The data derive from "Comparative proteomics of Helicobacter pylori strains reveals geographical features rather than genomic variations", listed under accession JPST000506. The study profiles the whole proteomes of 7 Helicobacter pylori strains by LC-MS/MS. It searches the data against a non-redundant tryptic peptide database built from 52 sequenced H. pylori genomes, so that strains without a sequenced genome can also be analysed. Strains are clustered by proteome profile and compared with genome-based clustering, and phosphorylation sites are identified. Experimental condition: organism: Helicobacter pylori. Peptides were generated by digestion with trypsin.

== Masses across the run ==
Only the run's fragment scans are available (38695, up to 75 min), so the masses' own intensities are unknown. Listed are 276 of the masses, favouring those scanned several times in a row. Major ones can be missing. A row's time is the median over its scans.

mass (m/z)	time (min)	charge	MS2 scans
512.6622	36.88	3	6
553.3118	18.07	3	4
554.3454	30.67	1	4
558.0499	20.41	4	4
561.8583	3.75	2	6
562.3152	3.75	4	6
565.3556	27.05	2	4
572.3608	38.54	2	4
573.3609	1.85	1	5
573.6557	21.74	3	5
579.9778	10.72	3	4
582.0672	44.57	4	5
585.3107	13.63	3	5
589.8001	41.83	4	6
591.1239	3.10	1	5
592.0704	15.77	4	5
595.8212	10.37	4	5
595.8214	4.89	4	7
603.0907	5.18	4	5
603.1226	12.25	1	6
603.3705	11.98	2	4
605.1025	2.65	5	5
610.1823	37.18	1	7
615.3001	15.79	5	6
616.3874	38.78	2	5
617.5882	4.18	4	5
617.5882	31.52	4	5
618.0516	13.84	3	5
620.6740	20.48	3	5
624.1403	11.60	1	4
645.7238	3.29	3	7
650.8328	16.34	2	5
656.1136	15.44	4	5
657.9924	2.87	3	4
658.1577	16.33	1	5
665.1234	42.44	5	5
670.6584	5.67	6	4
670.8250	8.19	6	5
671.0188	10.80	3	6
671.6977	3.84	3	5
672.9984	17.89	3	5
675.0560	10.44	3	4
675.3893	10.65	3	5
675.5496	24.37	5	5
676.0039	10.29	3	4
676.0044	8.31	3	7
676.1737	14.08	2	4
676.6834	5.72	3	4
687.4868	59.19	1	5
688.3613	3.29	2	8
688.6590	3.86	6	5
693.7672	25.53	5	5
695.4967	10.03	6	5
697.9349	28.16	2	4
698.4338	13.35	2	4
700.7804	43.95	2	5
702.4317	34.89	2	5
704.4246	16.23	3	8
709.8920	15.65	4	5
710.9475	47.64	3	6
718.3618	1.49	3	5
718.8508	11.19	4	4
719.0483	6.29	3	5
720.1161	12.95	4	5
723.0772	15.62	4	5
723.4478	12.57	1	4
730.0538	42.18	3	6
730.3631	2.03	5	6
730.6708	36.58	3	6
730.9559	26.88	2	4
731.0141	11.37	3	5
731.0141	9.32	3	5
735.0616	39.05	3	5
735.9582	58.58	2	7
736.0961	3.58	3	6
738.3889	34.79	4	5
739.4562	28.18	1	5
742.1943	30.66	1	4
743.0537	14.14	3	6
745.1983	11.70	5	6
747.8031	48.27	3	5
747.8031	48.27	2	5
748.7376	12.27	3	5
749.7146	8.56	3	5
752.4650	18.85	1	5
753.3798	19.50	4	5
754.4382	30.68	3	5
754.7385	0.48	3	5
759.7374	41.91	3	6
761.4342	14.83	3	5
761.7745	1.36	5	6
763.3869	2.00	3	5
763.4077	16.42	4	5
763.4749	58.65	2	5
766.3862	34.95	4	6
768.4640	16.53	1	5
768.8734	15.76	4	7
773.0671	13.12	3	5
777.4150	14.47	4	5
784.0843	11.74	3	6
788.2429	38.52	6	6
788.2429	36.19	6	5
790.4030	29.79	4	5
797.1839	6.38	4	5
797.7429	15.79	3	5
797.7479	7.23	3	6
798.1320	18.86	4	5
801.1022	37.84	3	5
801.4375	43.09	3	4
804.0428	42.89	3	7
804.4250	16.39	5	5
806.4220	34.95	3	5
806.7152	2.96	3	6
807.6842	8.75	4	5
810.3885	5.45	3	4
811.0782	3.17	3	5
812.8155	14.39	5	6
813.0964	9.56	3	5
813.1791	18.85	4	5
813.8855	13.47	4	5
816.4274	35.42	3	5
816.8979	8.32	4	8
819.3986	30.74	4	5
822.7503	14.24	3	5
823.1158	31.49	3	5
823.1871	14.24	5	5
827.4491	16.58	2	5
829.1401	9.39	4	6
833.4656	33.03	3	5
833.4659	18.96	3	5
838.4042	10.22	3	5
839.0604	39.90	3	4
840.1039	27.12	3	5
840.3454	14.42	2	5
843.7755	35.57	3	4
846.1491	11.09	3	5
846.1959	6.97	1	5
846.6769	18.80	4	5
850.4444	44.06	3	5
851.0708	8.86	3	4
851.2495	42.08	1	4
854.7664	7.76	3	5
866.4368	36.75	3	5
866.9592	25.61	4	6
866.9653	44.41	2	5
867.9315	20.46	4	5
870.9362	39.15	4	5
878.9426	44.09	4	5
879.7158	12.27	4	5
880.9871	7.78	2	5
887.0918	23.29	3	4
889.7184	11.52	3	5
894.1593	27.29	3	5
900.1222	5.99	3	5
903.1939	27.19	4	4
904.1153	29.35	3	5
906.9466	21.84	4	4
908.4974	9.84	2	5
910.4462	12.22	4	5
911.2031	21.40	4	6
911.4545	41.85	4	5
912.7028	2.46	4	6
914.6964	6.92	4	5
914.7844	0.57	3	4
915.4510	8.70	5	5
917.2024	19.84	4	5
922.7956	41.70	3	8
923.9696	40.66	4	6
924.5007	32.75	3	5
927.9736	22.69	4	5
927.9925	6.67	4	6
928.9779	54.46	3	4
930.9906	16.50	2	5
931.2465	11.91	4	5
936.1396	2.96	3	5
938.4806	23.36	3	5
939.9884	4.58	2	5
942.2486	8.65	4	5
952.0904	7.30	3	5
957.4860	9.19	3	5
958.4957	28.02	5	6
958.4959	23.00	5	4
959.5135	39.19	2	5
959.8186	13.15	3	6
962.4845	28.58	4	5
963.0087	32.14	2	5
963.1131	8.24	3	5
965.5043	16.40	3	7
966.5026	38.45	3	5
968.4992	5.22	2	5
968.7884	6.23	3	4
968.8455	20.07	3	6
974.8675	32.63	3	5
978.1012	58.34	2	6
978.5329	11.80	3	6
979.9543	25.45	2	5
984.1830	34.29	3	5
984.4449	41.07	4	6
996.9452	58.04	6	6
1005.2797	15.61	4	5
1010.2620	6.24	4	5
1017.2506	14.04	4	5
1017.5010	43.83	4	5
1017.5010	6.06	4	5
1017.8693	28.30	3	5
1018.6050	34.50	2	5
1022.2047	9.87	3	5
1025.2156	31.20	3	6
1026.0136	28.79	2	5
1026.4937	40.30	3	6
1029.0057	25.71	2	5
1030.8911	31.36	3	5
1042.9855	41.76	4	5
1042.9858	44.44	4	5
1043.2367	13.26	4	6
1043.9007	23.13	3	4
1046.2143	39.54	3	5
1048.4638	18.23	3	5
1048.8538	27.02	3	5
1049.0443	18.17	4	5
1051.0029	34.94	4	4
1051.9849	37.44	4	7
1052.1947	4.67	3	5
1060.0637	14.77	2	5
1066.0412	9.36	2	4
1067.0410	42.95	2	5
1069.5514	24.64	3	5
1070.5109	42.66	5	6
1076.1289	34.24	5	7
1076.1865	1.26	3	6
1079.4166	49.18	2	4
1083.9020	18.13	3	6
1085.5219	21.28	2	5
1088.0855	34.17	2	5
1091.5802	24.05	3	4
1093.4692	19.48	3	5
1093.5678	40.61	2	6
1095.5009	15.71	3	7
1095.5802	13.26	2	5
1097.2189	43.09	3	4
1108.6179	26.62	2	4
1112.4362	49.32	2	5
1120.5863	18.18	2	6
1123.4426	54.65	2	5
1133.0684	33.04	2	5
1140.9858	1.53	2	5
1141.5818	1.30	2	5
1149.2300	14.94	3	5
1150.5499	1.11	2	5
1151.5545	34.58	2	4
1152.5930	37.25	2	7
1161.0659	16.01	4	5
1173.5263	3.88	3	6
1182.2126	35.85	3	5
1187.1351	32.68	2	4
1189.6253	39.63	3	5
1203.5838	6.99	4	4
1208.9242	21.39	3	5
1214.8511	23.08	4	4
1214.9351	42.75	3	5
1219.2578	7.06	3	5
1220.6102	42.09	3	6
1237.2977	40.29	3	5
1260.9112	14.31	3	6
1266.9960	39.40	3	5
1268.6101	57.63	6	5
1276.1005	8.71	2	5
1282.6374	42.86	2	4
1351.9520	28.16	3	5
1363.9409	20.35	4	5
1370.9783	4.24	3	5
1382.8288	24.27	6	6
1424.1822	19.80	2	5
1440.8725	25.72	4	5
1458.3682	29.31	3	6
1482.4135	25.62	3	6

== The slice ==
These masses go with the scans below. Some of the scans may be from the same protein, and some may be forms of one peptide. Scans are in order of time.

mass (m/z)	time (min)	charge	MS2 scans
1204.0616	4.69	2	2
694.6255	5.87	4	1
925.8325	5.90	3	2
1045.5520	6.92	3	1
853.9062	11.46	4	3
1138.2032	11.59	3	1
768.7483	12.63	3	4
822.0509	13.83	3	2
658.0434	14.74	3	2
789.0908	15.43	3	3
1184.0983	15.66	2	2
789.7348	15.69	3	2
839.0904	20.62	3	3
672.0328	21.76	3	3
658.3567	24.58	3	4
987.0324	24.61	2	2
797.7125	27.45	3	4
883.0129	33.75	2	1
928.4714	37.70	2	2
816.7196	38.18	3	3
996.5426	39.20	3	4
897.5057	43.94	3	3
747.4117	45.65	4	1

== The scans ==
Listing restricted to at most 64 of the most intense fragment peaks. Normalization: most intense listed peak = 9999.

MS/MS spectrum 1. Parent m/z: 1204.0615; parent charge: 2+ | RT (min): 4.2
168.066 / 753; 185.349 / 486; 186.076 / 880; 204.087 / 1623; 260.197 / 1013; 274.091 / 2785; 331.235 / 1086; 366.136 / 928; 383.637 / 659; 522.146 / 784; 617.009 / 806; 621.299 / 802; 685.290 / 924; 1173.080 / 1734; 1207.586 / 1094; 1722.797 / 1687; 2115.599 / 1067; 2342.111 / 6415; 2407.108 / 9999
Interpreted peaks:
m/z 260.197: y(2) +LK
m/z 331.235: y(3) +A
m/z 1207.586: y(10)
m/z 1722.797: y(14)
m/z 685.290: b(6)
m/z 621.299: b(6)-CH4SO
m/z 2407.108: prec
Top candidate: DM[+15.9949]TIAHLC[+57.0215]EIFEEINEDALK, 60%
Protein: 2-ketoisovalerate ferredoxin oxidoreductase (B0X56_07610, A0A2A6XGJ4), if the peptide is right

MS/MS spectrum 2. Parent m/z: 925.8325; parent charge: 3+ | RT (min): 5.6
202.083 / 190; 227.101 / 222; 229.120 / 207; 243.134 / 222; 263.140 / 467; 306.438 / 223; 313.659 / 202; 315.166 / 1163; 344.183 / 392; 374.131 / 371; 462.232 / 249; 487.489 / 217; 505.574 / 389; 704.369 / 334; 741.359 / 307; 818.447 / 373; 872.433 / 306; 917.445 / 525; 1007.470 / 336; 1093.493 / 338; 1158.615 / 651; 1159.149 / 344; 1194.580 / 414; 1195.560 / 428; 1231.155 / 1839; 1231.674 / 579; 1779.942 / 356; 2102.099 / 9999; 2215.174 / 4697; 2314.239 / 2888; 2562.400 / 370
Interpreted peaks:
m/z 704.369: y(7)
m/z 2102.099: y(19)
m/z 2215.174: y(20) +L
m/z 2314.239: y(21) +V
m/z 1231.155: y(22)++ +F
m/z 202.083: b(2) +NS
m/z 315.166: b(3) +L
m/z 462.232: b(4) +F
Top candidate: NSLFVLPYEQREALNALISGISNAR, 90%
Protein: phospholipase D (pld, A0A377RMW2)

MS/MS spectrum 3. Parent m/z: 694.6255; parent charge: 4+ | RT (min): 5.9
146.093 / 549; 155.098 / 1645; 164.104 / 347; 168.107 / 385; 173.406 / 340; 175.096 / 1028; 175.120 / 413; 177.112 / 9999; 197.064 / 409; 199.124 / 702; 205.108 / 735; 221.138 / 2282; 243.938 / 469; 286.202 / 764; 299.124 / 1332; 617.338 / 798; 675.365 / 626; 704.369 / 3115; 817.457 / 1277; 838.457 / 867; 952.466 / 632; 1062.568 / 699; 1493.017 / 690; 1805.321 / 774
Interpreted peaks:
m/z 175.120: y(1) +R
m/z 617.338: y(6)
m/z 704.369: y(7) +S
m/z 817.457: y(8) +I
Top candidate: NSLFVLPYEQREALNALISGISNAR, 60%
Protein: phospholipase D (pld, A0A377RMW2), if the peptide is right

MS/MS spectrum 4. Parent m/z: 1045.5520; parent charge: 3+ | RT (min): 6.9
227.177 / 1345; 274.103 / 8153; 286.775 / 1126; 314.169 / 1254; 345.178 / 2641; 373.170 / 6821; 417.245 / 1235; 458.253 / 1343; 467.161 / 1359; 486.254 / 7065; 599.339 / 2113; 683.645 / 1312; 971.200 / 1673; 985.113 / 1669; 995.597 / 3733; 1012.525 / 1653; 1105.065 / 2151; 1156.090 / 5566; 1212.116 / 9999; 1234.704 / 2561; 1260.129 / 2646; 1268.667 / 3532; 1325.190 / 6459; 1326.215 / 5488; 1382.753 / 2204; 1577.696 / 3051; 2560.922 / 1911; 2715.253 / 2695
Interpreted peaks:
m/z 1212.116: y(22)++
m/z 1268.667: y(23)++ +I
m/z 1325.190: y(24)++ +L
m/z 274.103: b(3) +SAD
m/z 373.170: b(4) +V
m/z 486.254: b(5) +I
m/z 599.339: b(6) +L
m/z 1260.129: y(23)-NH3++
m/z 345.178: a(4)
Top candidate: SADVILINTC[+57.0215]GFIESAKQESIQTILNAAK, 60%
Protein: Ribosomal protein uS12 methylthiotransferase RimO (rimO, A0A4Y4WVT5), if the peptide is right

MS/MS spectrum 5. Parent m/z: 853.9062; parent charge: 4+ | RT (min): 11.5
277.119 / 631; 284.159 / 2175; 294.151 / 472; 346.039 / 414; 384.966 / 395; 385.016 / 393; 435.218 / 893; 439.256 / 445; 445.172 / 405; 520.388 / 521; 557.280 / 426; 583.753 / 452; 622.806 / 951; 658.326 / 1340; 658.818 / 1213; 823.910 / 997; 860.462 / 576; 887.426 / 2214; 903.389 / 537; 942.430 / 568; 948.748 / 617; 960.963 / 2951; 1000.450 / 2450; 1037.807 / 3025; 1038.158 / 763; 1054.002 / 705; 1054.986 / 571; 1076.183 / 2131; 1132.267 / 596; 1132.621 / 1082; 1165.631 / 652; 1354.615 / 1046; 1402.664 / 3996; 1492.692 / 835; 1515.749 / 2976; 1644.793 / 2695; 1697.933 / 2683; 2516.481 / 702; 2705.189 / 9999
Interpreted peaks:
m/z 435.218: y(6)++
m/z 622.806: y(9)++ +FLD
m/z 658.326: y(10)++ +A
m/z 1402.664: y(11) +S
m/z 1515.749: y(12) +L
m/z 1644.793: y(13) +E
m/z 887.426: y(14)++ +E
m/z 960.963: y(15)++ +F
m/z 1054.002: y(17)++ +GE
m/z 2705.189: y(22)
m/z 1037.807: y(26)+++
m/z 1492.692: b(14)
m/z 284.159: b(3)-H2O
m/z 277.119: internal EF
Top candidate: STIIVGHPEENEGEFEELSAFLDEFRFDR, 90%
Protein: Ribosomal protein uS12 methylthiotransferase RimO (rimO, A0A4Y4WVT5)

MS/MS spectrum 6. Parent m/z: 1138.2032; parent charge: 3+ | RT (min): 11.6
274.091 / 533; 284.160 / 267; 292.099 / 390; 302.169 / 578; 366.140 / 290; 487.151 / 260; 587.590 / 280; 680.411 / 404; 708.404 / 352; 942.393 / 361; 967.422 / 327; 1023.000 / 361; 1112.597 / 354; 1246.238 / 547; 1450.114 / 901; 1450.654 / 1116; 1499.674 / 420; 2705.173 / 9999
Interpreted peaks:
m/z 2705.173: y(22)
m/z 1499.674: y(25)++ +VGH
m/z 302.169: b(3) +STI
m/z 708.404: b(7)
m/z 967.422: y(7)-NH3
m/z 284.160: b(3)-H2O
m/z 680.411: a(7)
Top candidate: STIIVGHPEENEGEFEELSAFLDEFRFDR, 60%
Protein: Ribosomal protein uS12 methylthiotransferase RimO (rimO, A0A4Y4WVT5), if the peptide is right

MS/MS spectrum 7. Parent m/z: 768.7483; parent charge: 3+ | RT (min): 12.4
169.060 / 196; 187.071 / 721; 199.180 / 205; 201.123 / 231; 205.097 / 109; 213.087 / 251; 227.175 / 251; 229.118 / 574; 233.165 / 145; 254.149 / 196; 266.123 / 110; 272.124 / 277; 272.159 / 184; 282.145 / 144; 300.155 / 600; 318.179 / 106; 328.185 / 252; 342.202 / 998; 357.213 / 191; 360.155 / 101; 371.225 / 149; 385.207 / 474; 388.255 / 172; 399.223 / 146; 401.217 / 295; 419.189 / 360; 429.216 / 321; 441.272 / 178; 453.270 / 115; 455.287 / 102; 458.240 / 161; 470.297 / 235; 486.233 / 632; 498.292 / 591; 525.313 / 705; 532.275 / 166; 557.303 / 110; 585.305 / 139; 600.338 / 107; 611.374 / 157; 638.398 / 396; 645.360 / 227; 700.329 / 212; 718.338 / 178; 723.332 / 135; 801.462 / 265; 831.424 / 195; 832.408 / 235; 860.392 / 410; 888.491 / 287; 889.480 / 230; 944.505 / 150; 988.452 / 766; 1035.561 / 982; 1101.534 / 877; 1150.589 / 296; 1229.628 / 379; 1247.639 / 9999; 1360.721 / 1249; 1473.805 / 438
Interpreted peaks:
m/z 388.255: y(3) +QIK
m/z 525.313: y(4) +H
m/z 638.398: y(5) +L
m/z 801.462: y(6) +Y
m/z 888.491: y(7) +S
m/z 1035.561: y(8) +F
m/z 1150.589: y(9) +D
m/z 1247.639: y(10) +P
m/z 1360.721: y(11) +I
m/z 1473.805: y(12) +L
m/z 187.071: b(2) +EG
m/z 300.155: b(3) +L
m/z 718.338: b(7)
m/z 831.424: b(8) +I
m/z 944.505: b(9) +L
m/z 371.225: y(3)-NH3
m/z 1229.628: y(10)-H2O
m/z 169.060: b(2)-H2O
m/z 282.145: b(3)-H2O
m/z 429.216: b(4)-H2O
m/z 486.233: b(5)-H2O
m/z 585.305: b(6)-H2O
m/z 700.329: b(7)-H2O
m/z 272.159: a(3)
m/z 199.180: internal IL-CO
m/z 201.123: internal DI-CO
m/z 205.097: internal FG
m/z 213.087: internal PD
m/z 227.175: internal IL
m/z 229.118: internal DI
m/z 266.123: internal HQ
m/z 272.124: internal GVD
m/z 318.179: internal GLF
m/z 328.185: internal VDI
m/z 342.202: internal DIL
m/z 360.155: internal PDF
m/z 385.207: internal GVDI
m/z 419.189: internal FGVD
m/z 441.272: internal VDIL
m/z 455.287: internal DILI
m/z 723.332: internal PDFSYL
Top candidate: EGLFGVDILIPDFSYLHQIK, 99%
Protein: Ribonuclease J (rnj, P56185)

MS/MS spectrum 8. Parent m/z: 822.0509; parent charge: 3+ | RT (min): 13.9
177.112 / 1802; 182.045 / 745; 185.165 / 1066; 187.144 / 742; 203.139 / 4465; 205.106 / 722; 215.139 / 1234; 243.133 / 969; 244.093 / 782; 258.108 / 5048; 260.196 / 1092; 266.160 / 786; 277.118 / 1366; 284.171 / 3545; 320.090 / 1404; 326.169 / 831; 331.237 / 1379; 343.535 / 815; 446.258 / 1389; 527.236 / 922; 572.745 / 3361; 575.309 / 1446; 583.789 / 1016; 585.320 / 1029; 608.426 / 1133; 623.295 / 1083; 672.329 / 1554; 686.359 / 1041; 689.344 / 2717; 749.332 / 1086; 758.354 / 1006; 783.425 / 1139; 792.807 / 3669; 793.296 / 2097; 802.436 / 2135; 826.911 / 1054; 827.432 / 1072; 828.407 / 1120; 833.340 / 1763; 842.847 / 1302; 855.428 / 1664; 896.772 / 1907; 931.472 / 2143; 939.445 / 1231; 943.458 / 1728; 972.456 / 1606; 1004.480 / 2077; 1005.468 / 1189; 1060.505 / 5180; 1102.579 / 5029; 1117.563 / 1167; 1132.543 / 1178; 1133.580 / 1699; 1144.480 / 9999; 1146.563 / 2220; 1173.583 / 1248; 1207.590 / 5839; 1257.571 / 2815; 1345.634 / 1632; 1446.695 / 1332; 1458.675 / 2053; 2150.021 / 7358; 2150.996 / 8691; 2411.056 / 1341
Interpreted peaks:
m/z 260.196: y(2) +LK
m/z 331.237: y(3) +A
m/z 446.258: y(4) +D
m/z 575.309: y(5) +E
m/z 689.344: y(6) +N
m/z 802.436: y(7) +I
m/z 931.472: y(8) +E
m/z 1060.505: y(9) +E
m/z 1207.590: y(10) +F
m/z 1146.563: y(19)++
m/z 320.090: b(2) +D[+57.0215]M[+15.9949]
m/z 1144.480: b(9)
m/z 572.745: b(9)++
m/z 1257.571: b(10) +I
m/z 672.329: y(6)-NH3
Top candidate: D[+57.0215]M[+15.9949]TIAHLC[+57.0215]EIFEEINEDALK, 45% or [+57.0215]-DM[+15.9949]TIAHLC[+57.0215]EIFEEINEDALK, 40%
Same sequence; the site is what is uncertain.
Protein: 2-ketoisovalerate ferredoxin oxidoreductase (B0X56_07610, A0A2A6XGJ4)

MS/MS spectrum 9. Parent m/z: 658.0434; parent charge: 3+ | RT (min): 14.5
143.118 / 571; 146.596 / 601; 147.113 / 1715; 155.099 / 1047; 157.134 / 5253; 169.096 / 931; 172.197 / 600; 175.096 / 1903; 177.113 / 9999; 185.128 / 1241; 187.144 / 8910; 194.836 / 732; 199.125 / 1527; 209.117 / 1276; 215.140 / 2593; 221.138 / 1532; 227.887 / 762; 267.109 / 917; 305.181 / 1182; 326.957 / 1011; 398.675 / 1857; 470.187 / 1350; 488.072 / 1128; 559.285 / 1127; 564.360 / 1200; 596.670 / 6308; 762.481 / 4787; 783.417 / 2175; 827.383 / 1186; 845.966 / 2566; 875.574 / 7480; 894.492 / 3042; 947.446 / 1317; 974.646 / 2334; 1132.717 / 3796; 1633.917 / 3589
Interpreted peaks:
m/z 147.113: y(1) +K
m/z 762.481: y(6)
m/z 875.574: y(7) +L
m/z 974.646: y(8) +V
m/z 1132.717: y(10) +SA
m/z 1633.917: y(15)
m/z 845.966: y(16)++ +G
m/z 894.492: y(17)++ +P
m/z 596.670: y(17)+++
m/z 185.128: b(2) +AI
m/z 157.134: a(2)
m/z 470.187: internal PGN[+0.9840]EA
Top candidate: AIPGN[+0.9840]EASVSAVLNFLIKK, 80%
Protein: Ribonuclease J (rnj, P56185), if the peptide is right

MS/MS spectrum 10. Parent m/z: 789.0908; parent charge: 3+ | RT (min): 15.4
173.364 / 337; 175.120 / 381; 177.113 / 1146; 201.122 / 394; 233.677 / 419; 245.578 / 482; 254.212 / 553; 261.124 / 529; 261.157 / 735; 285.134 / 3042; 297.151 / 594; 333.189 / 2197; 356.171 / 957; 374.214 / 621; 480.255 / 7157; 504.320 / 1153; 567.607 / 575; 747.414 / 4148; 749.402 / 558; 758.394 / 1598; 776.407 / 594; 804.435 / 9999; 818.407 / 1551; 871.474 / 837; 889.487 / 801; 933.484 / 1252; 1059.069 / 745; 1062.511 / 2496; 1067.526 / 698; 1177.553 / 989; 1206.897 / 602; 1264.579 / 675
Interpreted peaks:
m/z 175.120: y(1) +R
m/z 333.189: y(3) +GT
m/z 480.255: y(4) +F
m/z 747.414: y(7) +PGI
m/z 374.214: y(7)++
m/z 804.435: y(8) +G
m/z 933.484: y(9) +E
m/z 1062.511: y(10) +E
m/z 1177.553: y(11) +D
m/z 1264.579: y(12) +S
m/z 201.122: internal LS
Top candidate: TPFLLSILLTSDEEGPGIFGTR picked at isotope +2, 90%
Protein: Succinyl-diaminopimelate desuccinylase (dapE, O25002)

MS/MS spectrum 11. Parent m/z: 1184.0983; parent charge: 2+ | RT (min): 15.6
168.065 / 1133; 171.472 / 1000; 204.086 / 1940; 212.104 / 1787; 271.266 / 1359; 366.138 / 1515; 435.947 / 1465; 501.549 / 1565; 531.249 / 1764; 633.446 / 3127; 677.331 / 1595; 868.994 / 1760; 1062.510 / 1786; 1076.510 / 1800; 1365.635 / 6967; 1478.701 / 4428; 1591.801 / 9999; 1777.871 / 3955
Interpreted peaks:
m/z 1062.510: y(10)
m/z 1365.635: y(13) +TSD
m/z 1478.701: y(14) +L
m/z 1591.801: y(15) +L
m/z 1777.871: y(17) +SV
m/z 677.331: b(6)
m/z 1076.510: y(20)-NH3++
Top candidate: TPFMLSVLLTSDEEGPGIFGTR, 90%
Protein: a variant or close relative of Succinyl-diaminopimelate desuccinylase (dapE, O25002)

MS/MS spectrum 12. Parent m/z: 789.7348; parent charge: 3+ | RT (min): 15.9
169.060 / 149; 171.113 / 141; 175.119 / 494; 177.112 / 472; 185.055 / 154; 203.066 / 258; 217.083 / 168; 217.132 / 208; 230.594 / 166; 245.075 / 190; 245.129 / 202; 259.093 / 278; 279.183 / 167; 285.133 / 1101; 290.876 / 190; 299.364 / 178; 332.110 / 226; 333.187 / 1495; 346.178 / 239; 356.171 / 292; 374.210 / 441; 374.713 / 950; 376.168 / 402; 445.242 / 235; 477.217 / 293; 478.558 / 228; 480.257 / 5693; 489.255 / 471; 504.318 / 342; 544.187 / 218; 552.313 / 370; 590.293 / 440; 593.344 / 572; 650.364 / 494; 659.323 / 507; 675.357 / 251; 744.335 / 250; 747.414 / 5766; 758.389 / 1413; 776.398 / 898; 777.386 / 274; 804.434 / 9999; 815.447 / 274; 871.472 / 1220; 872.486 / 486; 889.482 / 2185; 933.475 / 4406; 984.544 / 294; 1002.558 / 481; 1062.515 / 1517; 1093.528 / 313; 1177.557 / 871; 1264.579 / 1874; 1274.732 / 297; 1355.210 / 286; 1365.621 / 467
Interpreted peaks:
m/z 175.119: y(1) +R
m/z 333.187: y(3) +GT
m/z 480.257: y(4) +F
m/z 593.344: y(5) +I
m/z 650.364: y(6) +G
m/z 747.414: y(7) +P
m/z 374.210: y(7)++
m/z 804.434: y(8) +G
m/z 933.475: y(9) +E
m/z 1062.515: y(10) +E
m/z 1177.557: y(11) +D
m/z 1264.579: y(12) +S
m/z 1365.621: y(13) +T
m/z 346.178: b(3) +TPF
m/z 477.217: b(4) +M
m/z 590.293: b(5) +L
m/z 776.398: b(7) +SV
m/z 889.482: b(8) +L
m/z 1002.558: b(9) +L
m/z 659.323: b(6)-H2O
m/z 758.389: b(7)-H2O
m/z 871.472: b(8)-H2O
m/z 984.544: b(9)-H2O
m/z 171.113: a(2)
m/z 185.055: internal SD-H2O
m/z 203.066: internal SD
m/z 217.083: internal DE-CO
m/z 217.132: internal PF-CO
m/z 245.075: internal DE
m/z 245.129: internal PF
m/z 259.093: internal EE
m/z 332.110: internal SDE
m/z 376.168: internal PFM
m/z 489.255: internal PFML
Top candidate: TPFMLSVLLTSDEEGPGIFGTR, 99%
Protein: a variant or close relative of Succinyl-diaminopimelate desuccinylase (dapE, O25002)

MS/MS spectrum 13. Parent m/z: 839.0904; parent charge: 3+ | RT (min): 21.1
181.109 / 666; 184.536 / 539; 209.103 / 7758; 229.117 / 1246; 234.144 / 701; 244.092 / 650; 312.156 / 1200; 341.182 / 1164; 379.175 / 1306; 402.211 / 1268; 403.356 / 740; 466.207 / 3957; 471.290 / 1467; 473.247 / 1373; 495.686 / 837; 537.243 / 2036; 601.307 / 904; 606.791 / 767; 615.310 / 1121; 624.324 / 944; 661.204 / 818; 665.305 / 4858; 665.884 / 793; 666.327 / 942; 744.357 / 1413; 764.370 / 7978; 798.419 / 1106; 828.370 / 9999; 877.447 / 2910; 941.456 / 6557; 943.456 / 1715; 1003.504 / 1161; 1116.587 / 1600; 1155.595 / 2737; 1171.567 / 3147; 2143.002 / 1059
Interpreted peaks:
m/z 379.175: y(3) +GM[+15.9949]R
m/z 466.207: y(4) +S
m/z 537.243: y(5) +A
m/z 665.305: y(6) +Q
m/z 828.370: y(7) +Y
m/z 941.456: y(8) +L
m/z 877.447: y(16)++
m/z 1003.504: b(11)
m/z 1116.587: b(12) +L
m/z 402.211: y(4)-CH4SO
m/z 473.247: y(5)-CH4SO
m/z 601.307: y(6)-CH4SO
m/z 764.370: y(7)-CH4SO
m/z 341.182: b(4)-H2O
m/z 744.357: b(8)-H2O
m/z 229.117: internal VE
Top candidate: VSTATSSQGLALMVEVLYQASGM[+15.9949]R, 90%
Protein: 2-ketoisovalerate ferredoxin oxidoreductase (B0X56_07610, A0A2A6XGJ4)

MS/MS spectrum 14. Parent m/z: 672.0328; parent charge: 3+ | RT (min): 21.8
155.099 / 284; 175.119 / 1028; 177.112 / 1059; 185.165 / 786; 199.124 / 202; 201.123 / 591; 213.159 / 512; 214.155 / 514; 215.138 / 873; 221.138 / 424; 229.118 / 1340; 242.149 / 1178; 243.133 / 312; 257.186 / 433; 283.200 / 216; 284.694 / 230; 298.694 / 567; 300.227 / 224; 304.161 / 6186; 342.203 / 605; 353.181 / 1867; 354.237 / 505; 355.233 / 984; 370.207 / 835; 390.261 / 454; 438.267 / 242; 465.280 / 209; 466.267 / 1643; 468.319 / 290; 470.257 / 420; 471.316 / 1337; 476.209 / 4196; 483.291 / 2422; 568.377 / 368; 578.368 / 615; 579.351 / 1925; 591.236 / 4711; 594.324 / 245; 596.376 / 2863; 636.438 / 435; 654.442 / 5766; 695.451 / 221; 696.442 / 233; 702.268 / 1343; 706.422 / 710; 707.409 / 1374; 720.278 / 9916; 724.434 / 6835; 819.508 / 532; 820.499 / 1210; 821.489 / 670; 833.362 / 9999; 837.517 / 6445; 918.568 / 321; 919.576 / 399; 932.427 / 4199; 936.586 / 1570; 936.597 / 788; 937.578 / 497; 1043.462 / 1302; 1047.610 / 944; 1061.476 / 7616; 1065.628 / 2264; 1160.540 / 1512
Interpreted peaks: -
Top candidate: no peptide assigned

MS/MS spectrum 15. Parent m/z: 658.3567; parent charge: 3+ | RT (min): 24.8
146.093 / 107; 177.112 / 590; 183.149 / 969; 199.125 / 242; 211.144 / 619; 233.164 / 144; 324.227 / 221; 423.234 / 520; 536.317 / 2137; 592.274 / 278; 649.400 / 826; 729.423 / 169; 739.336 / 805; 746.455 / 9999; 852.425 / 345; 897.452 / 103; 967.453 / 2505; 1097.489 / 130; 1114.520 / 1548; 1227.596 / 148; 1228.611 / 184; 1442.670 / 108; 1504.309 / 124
Interpreted peaks:
m/z 423.234: y(3) +FTR
m/z 536.317: y(4) +I
m/z 649.400: y(5) +I
m/z 746.455: y(6) +P
m/z 592.274: b(5)
m/z 739.336: b(6) +F
m/z 852.425: b(7) +L
m/z 967.453: b(8) +D
m/z 1114.520: b(9) +F
m/z 1227.596: b(10) +I
m/z 729.423: y(6)-NH3
m/z 1097.489: b(9)-NH3
m/z 183.149: internal IP-CO
m/z 211.144: internal IP
m/z 324.227: internal IPI
Top candidate: KGENYFLDFIPIIFTR, 99%
Protein: a variant or close relative of Murein DD-endopeptidase MepM (mepM_3, A0AAD1DB15)

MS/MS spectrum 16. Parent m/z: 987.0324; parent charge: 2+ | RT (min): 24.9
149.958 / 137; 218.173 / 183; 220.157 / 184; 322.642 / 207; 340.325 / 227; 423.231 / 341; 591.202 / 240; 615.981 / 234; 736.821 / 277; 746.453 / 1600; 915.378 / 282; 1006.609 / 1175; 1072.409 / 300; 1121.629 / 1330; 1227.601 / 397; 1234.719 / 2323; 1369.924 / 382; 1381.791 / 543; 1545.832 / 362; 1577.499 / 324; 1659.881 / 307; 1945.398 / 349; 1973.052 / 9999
Same neutral mass as scan 15, at another charge and at about the same time. Recurring here: that scan's b(10), y(3) and y(6).
Interpreted peaks:
m/z 423.231: y(3) +FTR
m/z 746.453: y(6) +PII
m/z 1006.609: y(8) +FI
m/z 1121.629: y(9) +D
m/z 1234.719: y(10) +L
m/z 1381.791: y(11) +F
m/z 1227.601: b(10)
m/z 1973.052: prec
Top candidate: KGENYFLDFIPIIFTR, 90%
Protein: a variant or close relative of Murein DD-endopeptidase MepM (mepM_3, A0AAD1DB15)

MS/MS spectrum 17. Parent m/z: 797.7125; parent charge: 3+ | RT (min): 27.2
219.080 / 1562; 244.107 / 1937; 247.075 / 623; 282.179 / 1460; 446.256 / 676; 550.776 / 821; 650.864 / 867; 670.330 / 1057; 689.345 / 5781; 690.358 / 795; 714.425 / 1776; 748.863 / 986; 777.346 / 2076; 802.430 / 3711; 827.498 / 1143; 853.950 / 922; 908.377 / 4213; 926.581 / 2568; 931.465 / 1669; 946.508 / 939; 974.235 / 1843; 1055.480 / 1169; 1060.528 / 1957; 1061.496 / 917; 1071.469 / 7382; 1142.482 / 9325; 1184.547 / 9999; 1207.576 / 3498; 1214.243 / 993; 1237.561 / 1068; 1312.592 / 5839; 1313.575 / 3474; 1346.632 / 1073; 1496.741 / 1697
Interpreted peaks:
m/z 446.256: y(4)
m/z 689.345: y(6) +NE
m/z 802.430: y(7) +I
m/z 931.465: y(8) +E
m/z 1060.528: y(9) +E
m/z 1207.576: y(10) +F
m/z 247.075: b(2) +DM
m/z 1071.469: b(9)
m/z 1184.547: b(10) +I
m/z 219.080: a(2)
Top candidate: DMTIAHLC[+57.0215]EIFEEINEDALK, 90%
Protein: 2-ketoisovalerate ferredoxin oxidoreductase (B0X56_07610, A0A2A6XGJ4)

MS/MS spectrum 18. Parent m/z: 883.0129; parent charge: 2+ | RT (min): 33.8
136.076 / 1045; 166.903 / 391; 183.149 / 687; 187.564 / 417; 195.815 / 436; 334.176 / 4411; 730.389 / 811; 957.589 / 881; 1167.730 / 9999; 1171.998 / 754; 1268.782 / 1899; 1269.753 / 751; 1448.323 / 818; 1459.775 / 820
Interpreted peaks:
m/z 957.589: y(9)
m/z 1167.730: y(11) +PI
m/z 1268.782: y(12) +T
m/z 334.176: b(3) +YGI
m/z 136.076: Y immonium
Top candidate: YGIYTPIASELALLLK, 90%
Protein: Glycerol-3-phosphate dehydrogenase [NAD(P)+] (gpsA, O25614)

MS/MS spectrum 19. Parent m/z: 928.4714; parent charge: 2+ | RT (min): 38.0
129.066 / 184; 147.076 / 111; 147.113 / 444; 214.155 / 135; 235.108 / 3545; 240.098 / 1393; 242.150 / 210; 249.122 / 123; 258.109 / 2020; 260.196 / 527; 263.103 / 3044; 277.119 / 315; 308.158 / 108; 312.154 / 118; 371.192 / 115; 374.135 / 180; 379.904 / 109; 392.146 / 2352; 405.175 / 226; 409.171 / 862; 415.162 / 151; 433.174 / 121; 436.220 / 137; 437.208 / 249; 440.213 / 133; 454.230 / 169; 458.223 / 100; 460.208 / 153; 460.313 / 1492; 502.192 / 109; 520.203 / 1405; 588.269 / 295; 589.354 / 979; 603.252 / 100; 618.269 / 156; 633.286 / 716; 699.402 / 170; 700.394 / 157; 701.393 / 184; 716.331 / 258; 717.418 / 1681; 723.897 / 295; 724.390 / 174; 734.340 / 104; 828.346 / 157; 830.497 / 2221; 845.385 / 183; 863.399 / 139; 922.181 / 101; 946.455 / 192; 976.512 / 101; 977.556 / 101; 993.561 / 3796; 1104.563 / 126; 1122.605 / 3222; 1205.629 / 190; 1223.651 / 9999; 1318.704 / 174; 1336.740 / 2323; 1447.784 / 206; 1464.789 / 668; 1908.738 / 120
Interpreted peaks:
m/z 147.113: y(1) +K
m/z 260.196: y(2) +L
m/z 460.313: y(4) +SL
m/z 589.354: y(5) +E
m/z 717.418: y(6) +Q
m/z 830.497: y(7) +L
m/z 993.561: y(8) +Y
m/z 1122.605: y(9) +E
m/z 1223.651: y(10) +T
m/z 1336.740: y(11) +L
m/z 1464.789: y(12) +Q
m/z 263.103: b(2) +DF
m/z 392.146: b(3) +E
m/z 520.203: b(4) +Q
m/z 633.286: b(5) +L
m/z 734.340: b(6) +T
m/z 699.402: y(6)-H2O
m/z 700.394: y(6)-NH3
m/z 1205.629: y(10)-H2O
m/z 723.897: y(12)-H2O++
m/z 724.390: y(12)-NH3++
m/z 374.135: b(3)-H2O
m/z 502.192: b(4)-H2O
m/z 716.331: b(6)-H2O
m/z 235.108: a(2)
m/z 214.155: internal QL-CO
m/z 240.098: internal EQ-H2O
m/z 242.150: internal QL
m/z 249.122: internal FE-CO
m/z 258.109: internal EQ
m/z 277.119: internal FE
m/z 371.192: internal EQL
m/z 405.175: internal FEQ
m/z 458.223: internal LQES
Top candidate: DFEQLTEYLQESLLK, 99%
Protein: D-glycero-beta-D-manno-heptose-1,7-bisphosphate 7-phosphatase (gmhB, Q9ZKY8)

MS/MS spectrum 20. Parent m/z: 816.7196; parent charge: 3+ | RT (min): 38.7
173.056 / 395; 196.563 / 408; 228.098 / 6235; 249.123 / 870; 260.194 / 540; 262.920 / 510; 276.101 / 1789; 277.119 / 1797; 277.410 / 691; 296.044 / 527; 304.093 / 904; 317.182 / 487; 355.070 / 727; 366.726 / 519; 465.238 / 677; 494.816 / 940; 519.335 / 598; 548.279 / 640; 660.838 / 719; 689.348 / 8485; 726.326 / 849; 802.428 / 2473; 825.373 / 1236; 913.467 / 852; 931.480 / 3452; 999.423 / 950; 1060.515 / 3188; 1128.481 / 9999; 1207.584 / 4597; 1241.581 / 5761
Interpreted peaks:
m/z 260.194: y(2) +LK
m/z 689.348: y(6)
m/z 802.428: y(7) +I
m/z 931.480: y(8) +E
m/z 1060.515: y(9) +E
m/z 1207.584: y(10) +F
m/z 660.838: y(11)++ +I
m/z 173.056: b(1) +[+57.0215]-D
m/z 304.093: b(2) +M
m/z 726.326: b(6)
m/z 999.423: b(8) +LC[+57.0215]
m/z 1128.481: b(9) +E
m/z 1241.581: b(10) +I
m/z 913.467: y(8)-H2O
m/z 276.101: a(2)
m/z 249.123: internal FE-CO
m/z 277.119: internal FE
Top candidate: [+57.0215]-DMTIAHLC[+57.0215]EIFEEINEDALK, 40% or D[+57.0215]MTIAHLC[+57.0215]EIFEEINEDALK, 20% or DMTIAH[+57.0215]LC[+57.0215]EIFEEINEDALK, 15% or DM[+57.0215]TIAHLC[+57.0215]EIFEEINEDALK, 5%
Same sequence; the site is what is uncertain.
Protein: 2-ketoisovalerate ferredoxin oxidoreductase (B0X56_07610, A0A2A6XGJ4)

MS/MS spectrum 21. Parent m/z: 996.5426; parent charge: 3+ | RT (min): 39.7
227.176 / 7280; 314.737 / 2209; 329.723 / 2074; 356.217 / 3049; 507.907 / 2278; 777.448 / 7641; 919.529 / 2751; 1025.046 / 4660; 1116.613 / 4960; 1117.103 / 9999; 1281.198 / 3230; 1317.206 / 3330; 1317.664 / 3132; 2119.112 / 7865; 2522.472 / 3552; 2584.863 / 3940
Interpreted peaks:
m/z 777.448: y(7)
m/z 2119.112: y(19)
m/z 1116.613: y(20)++ +L
m/z 1281.198: y(23)++ +SEL
m/z 227.176: b(2) +IL
m/z 356.217: b(3) +E
Top candidate: ILEASELLAVAIQHEIDHLN[+0.9840]GVLFVDK, 55%
Protein: Peptide deformylase (def, A0A0L0PUS8), if the peptide is right

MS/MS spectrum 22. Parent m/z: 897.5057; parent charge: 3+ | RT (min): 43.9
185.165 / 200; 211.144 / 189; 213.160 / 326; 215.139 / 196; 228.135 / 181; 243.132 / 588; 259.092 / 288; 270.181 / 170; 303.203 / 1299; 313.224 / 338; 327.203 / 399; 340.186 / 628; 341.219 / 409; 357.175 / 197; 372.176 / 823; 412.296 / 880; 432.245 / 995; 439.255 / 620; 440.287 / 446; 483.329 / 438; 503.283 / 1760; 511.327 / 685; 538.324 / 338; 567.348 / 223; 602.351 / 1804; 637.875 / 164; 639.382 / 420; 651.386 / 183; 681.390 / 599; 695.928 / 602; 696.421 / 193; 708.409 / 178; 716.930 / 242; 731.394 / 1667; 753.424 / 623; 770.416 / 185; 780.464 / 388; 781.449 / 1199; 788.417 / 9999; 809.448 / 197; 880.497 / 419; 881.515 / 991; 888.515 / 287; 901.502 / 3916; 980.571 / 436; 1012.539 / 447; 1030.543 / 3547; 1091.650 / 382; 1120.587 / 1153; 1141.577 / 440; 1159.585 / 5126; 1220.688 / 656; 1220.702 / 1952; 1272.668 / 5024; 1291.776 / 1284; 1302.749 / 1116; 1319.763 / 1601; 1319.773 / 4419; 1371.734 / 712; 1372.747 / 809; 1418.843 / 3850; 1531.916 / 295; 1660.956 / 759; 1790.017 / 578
Interpreted peaks:
m/z 303.203: y(3) +GVK
m/z 432.245: y(4) +E
m/z 503.283: y(5) +A
m/z 602.351: y(6) +V
m/z 731.394: y(7) +E
m/z 788.417: y(8) +G
m/z 901.502: y(9) +L
m/z 1030.543: y(10) +E
m/z 1159.585: y(11) +E
m/z 1272.668: y(12) +L
m/z 1371.734: y(13) +V
m/z 270.181: b(3) +VGL
m/z 327.203: b(4) +G
m/z 440.287: b(5) +L
m/z 511.327: b(6) +A
m/z 639.382: b(7) +Q
m/z 753.424: b(8) +N
m/z 881.515: b(9) +K
m/z 1091.650: b(11) +PL
m/z 1220.702: b(12) +E
m/z 1319.763: b(13) +V
m/z 1418.843: b(14) +V
m/z 1531.916: b(15) +L
m/z 1660.956: b(16) +E
m/z 1790.017: b(17) +E
m/z 980.571: b(19)++ +LG
m/z 1012.539: y(10)-H2O
m/z 1141.577: y(11)-H2O
m/z 1302.749: b(13)-NH3
m/z 651.386: b(13)-H2O++
m/z 483.329: a(6)
m/z 1291.776: a(13)
m/z 185.165: internal VL-CO
m/z 211.144: internal PL
m/z 213.160: internal VL
m/z 215.139: internal LE-CO
m/z 228.135: internal GLG
m/z 243.132: internal LE
m/z 259.092: internal EE
m/z 340.186: internal PLE
m/z 341.219: internal GLGL
m/z 357.175: internal GEVA
m/z 372.176: internal LEE
m/z 439.255: internal PLEV
m/z 538.324: internal PLEVV
m/z 1372.747: y(13) iso1
Top candidate: VGLGLAQNKPLEVVLEELGEVAEGVK, 99%
Protein: Glycerol-3-phosphate dehydrogenase [NAD(P)+] (gpsA, O25614)

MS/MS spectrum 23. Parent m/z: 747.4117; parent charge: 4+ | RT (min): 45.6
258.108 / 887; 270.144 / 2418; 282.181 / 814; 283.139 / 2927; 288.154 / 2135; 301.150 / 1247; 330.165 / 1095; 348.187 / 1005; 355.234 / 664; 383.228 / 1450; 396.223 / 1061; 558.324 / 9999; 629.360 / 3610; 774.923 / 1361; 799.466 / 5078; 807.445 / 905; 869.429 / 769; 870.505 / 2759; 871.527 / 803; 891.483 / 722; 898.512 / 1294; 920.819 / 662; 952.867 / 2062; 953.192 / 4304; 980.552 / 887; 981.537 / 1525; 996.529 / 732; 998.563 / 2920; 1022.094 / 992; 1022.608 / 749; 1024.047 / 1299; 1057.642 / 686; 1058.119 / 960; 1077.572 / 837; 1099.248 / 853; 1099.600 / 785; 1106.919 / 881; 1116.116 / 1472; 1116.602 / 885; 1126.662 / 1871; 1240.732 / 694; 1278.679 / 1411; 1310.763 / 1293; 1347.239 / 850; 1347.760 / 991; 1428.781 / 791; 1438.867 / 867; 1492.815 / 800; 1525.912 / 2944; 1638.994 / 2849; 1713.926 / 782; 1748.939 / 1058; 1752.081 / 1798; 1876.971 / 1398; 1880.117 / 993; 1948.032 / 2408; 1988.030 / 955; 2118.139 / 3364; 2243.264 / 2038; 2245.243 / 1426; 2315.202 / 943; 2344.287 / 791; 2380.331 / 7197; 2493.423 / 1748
Interpreted peaks:
m/z 348.187: y(3) +NSK
m/z 558.324: y(5) +PL
m/z 629.360: y(6) +A
m/z 799.466: y(8) +GL
m/z 870.505: y(9) +A
m/z 1240.732: y(12) +LKE
m/z 1022.608: y(19)++
m/z 1058.119: y(20)++ +A
m/z 1347.760: y(25)++
m/z 953.192: y(26)+++ +Y
m/z 981.537: y(10)-H2O
m/z 258.108: internal EAG
m/z 282.181: internal LAP
m/z 355.234: internal QIL
m/z 396.223: internal APLN
Top candidate: QYEAIHEAYQILSKALKEAGLAPLNSK picked at isotope +1, 90%

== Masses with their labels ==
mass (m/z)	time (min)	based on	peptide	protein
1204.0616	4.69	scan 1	DM[+15.9949]TIAHLC[+57.0215]EIFEEINEDALK (uncertain)	2-ketoisovalerate ferredoxin oxidoreductase (A0A2A6XGJ4), if the peptide is right
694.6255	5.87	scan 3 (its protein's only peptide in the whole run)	NSLFVLPYEQREALNALISGISNAR (uncertain)	pld, if the peptide is right (rests on one peptide)
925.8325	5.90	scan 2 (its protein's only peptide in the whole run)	NSLFVLPYEQREALNALISGISNAR	pld (rests on one peptide)
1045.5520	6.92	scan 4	SADVILINTC[+57.0215]GFIESAKQESIQTILNAAK (uncertain)	rimO, if the peptide is right
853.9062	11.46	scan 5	STIIVGHPEENEGEFEELSAFLDEFRFDR	rimO
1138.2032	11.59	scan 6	STIIVGHPEENEGEFEELSAFLDEFRFDR (uncertain)	rimO, if the peptide is right
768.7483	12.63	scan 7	EGLFGVDILIPDFSYLHQIK	rnj
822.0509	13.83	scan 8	D[+57.0215]M[+15.9949]TIAHLC[+57.0215]EIFEEINEDALK (site uncertain)	2-ketoisovalerate ferredoxin oxidoreductase (A0A2A6XGJ4)
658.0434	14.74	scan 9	AIPGN[+0.9840]EASVSAVLNFLIKK (uncertain)	rnj, if the peptide is right
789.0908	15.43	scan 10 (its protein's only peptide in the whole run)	TPFLLSILLTSDEEGPGIFGTR picked at isotope +2	dapE (rests on one peptide)
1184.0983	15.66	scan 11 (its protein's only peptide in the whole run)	TPFMLSVLLTSDEEGPGIFGTR	a variant or close relative of dapE (rests on one peptide)
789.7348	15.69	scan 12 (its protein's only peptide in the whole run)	TPFMLSVLLTSDEEGPGIFGTR	a variant or close relative of dapE (rests on one peptide)
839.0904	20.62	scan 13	VSTATSSQGLALMVEVLYQASGM[+15.9949]R	2-ketoisovalerate ferredoxin oxidoreductase (A0A2A6XGJ4)
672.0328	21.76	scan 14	no label	-
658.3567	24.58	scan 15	KGENYFLDFIPIIFTR	a variant or close relative of Murein DD-endopeptidase MepM (A0AAD1DB15)
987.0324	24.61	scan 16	KGENYFLDFIPIIFTR	a variant or close relative of Murein DD-endopeptidase MepM (A0AAD1DB15)
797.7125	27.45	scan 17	DMTIAHLC[+57.0215]EIFEEINEDALK	2-ketoisovalerate ferredoxin oxidoreductase (A0A2A6XGJ4)
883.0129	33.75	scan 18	YGIYTPIASELALLLK	gpsA
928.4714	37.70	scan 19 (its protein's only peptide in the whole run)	DFEQLTEYLQESLLK	gmhB (rests on one peptide)
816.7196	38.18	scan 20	[+57.0215]-DMTIAHLC[+57.0215]EIFEEINEDALK (site uncertain)	2-ketoisovalerate ferredoxin oxidoreductase (A0A2A6XGJ4)
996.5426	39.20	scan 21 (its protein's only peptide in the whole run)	ILEASELLAVAIQHEIDHLN[+0.9840]GVLFVDK (uncertain)	def, if the peptide is right (rests on one peptide)
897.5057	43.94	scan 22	VGLGLAQNKPLEVVLEELGEVAEGVK	gpsA
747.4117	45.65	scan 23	QYEAIHEAYQILSKALKEAGLAPLNSK picked at isotope +1	-

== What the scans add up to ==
- Scans 8, 13, 17 and 20: 2 peptides of 2-ketoisovalerate ferredoxin oxidoreductase (B0X56_07610, A0A2A6XGJ4). These scans cover residues 82-105 and 367-386 of its 407 residues. Scan 1 may belong here too.
- Scans 10, 11 and 12: 2 peptides of Succinyl-diaminopimelate desuccinylase (dapE, O25002) or of its close relatives.
- Scans 18 and 22: 2 peptides of Glycerol-3-phosphate dehydrogenase [NAD(P)+] (gpsA, O25614). These scans cover residues 245-270 and 282-297 of its 312 residues.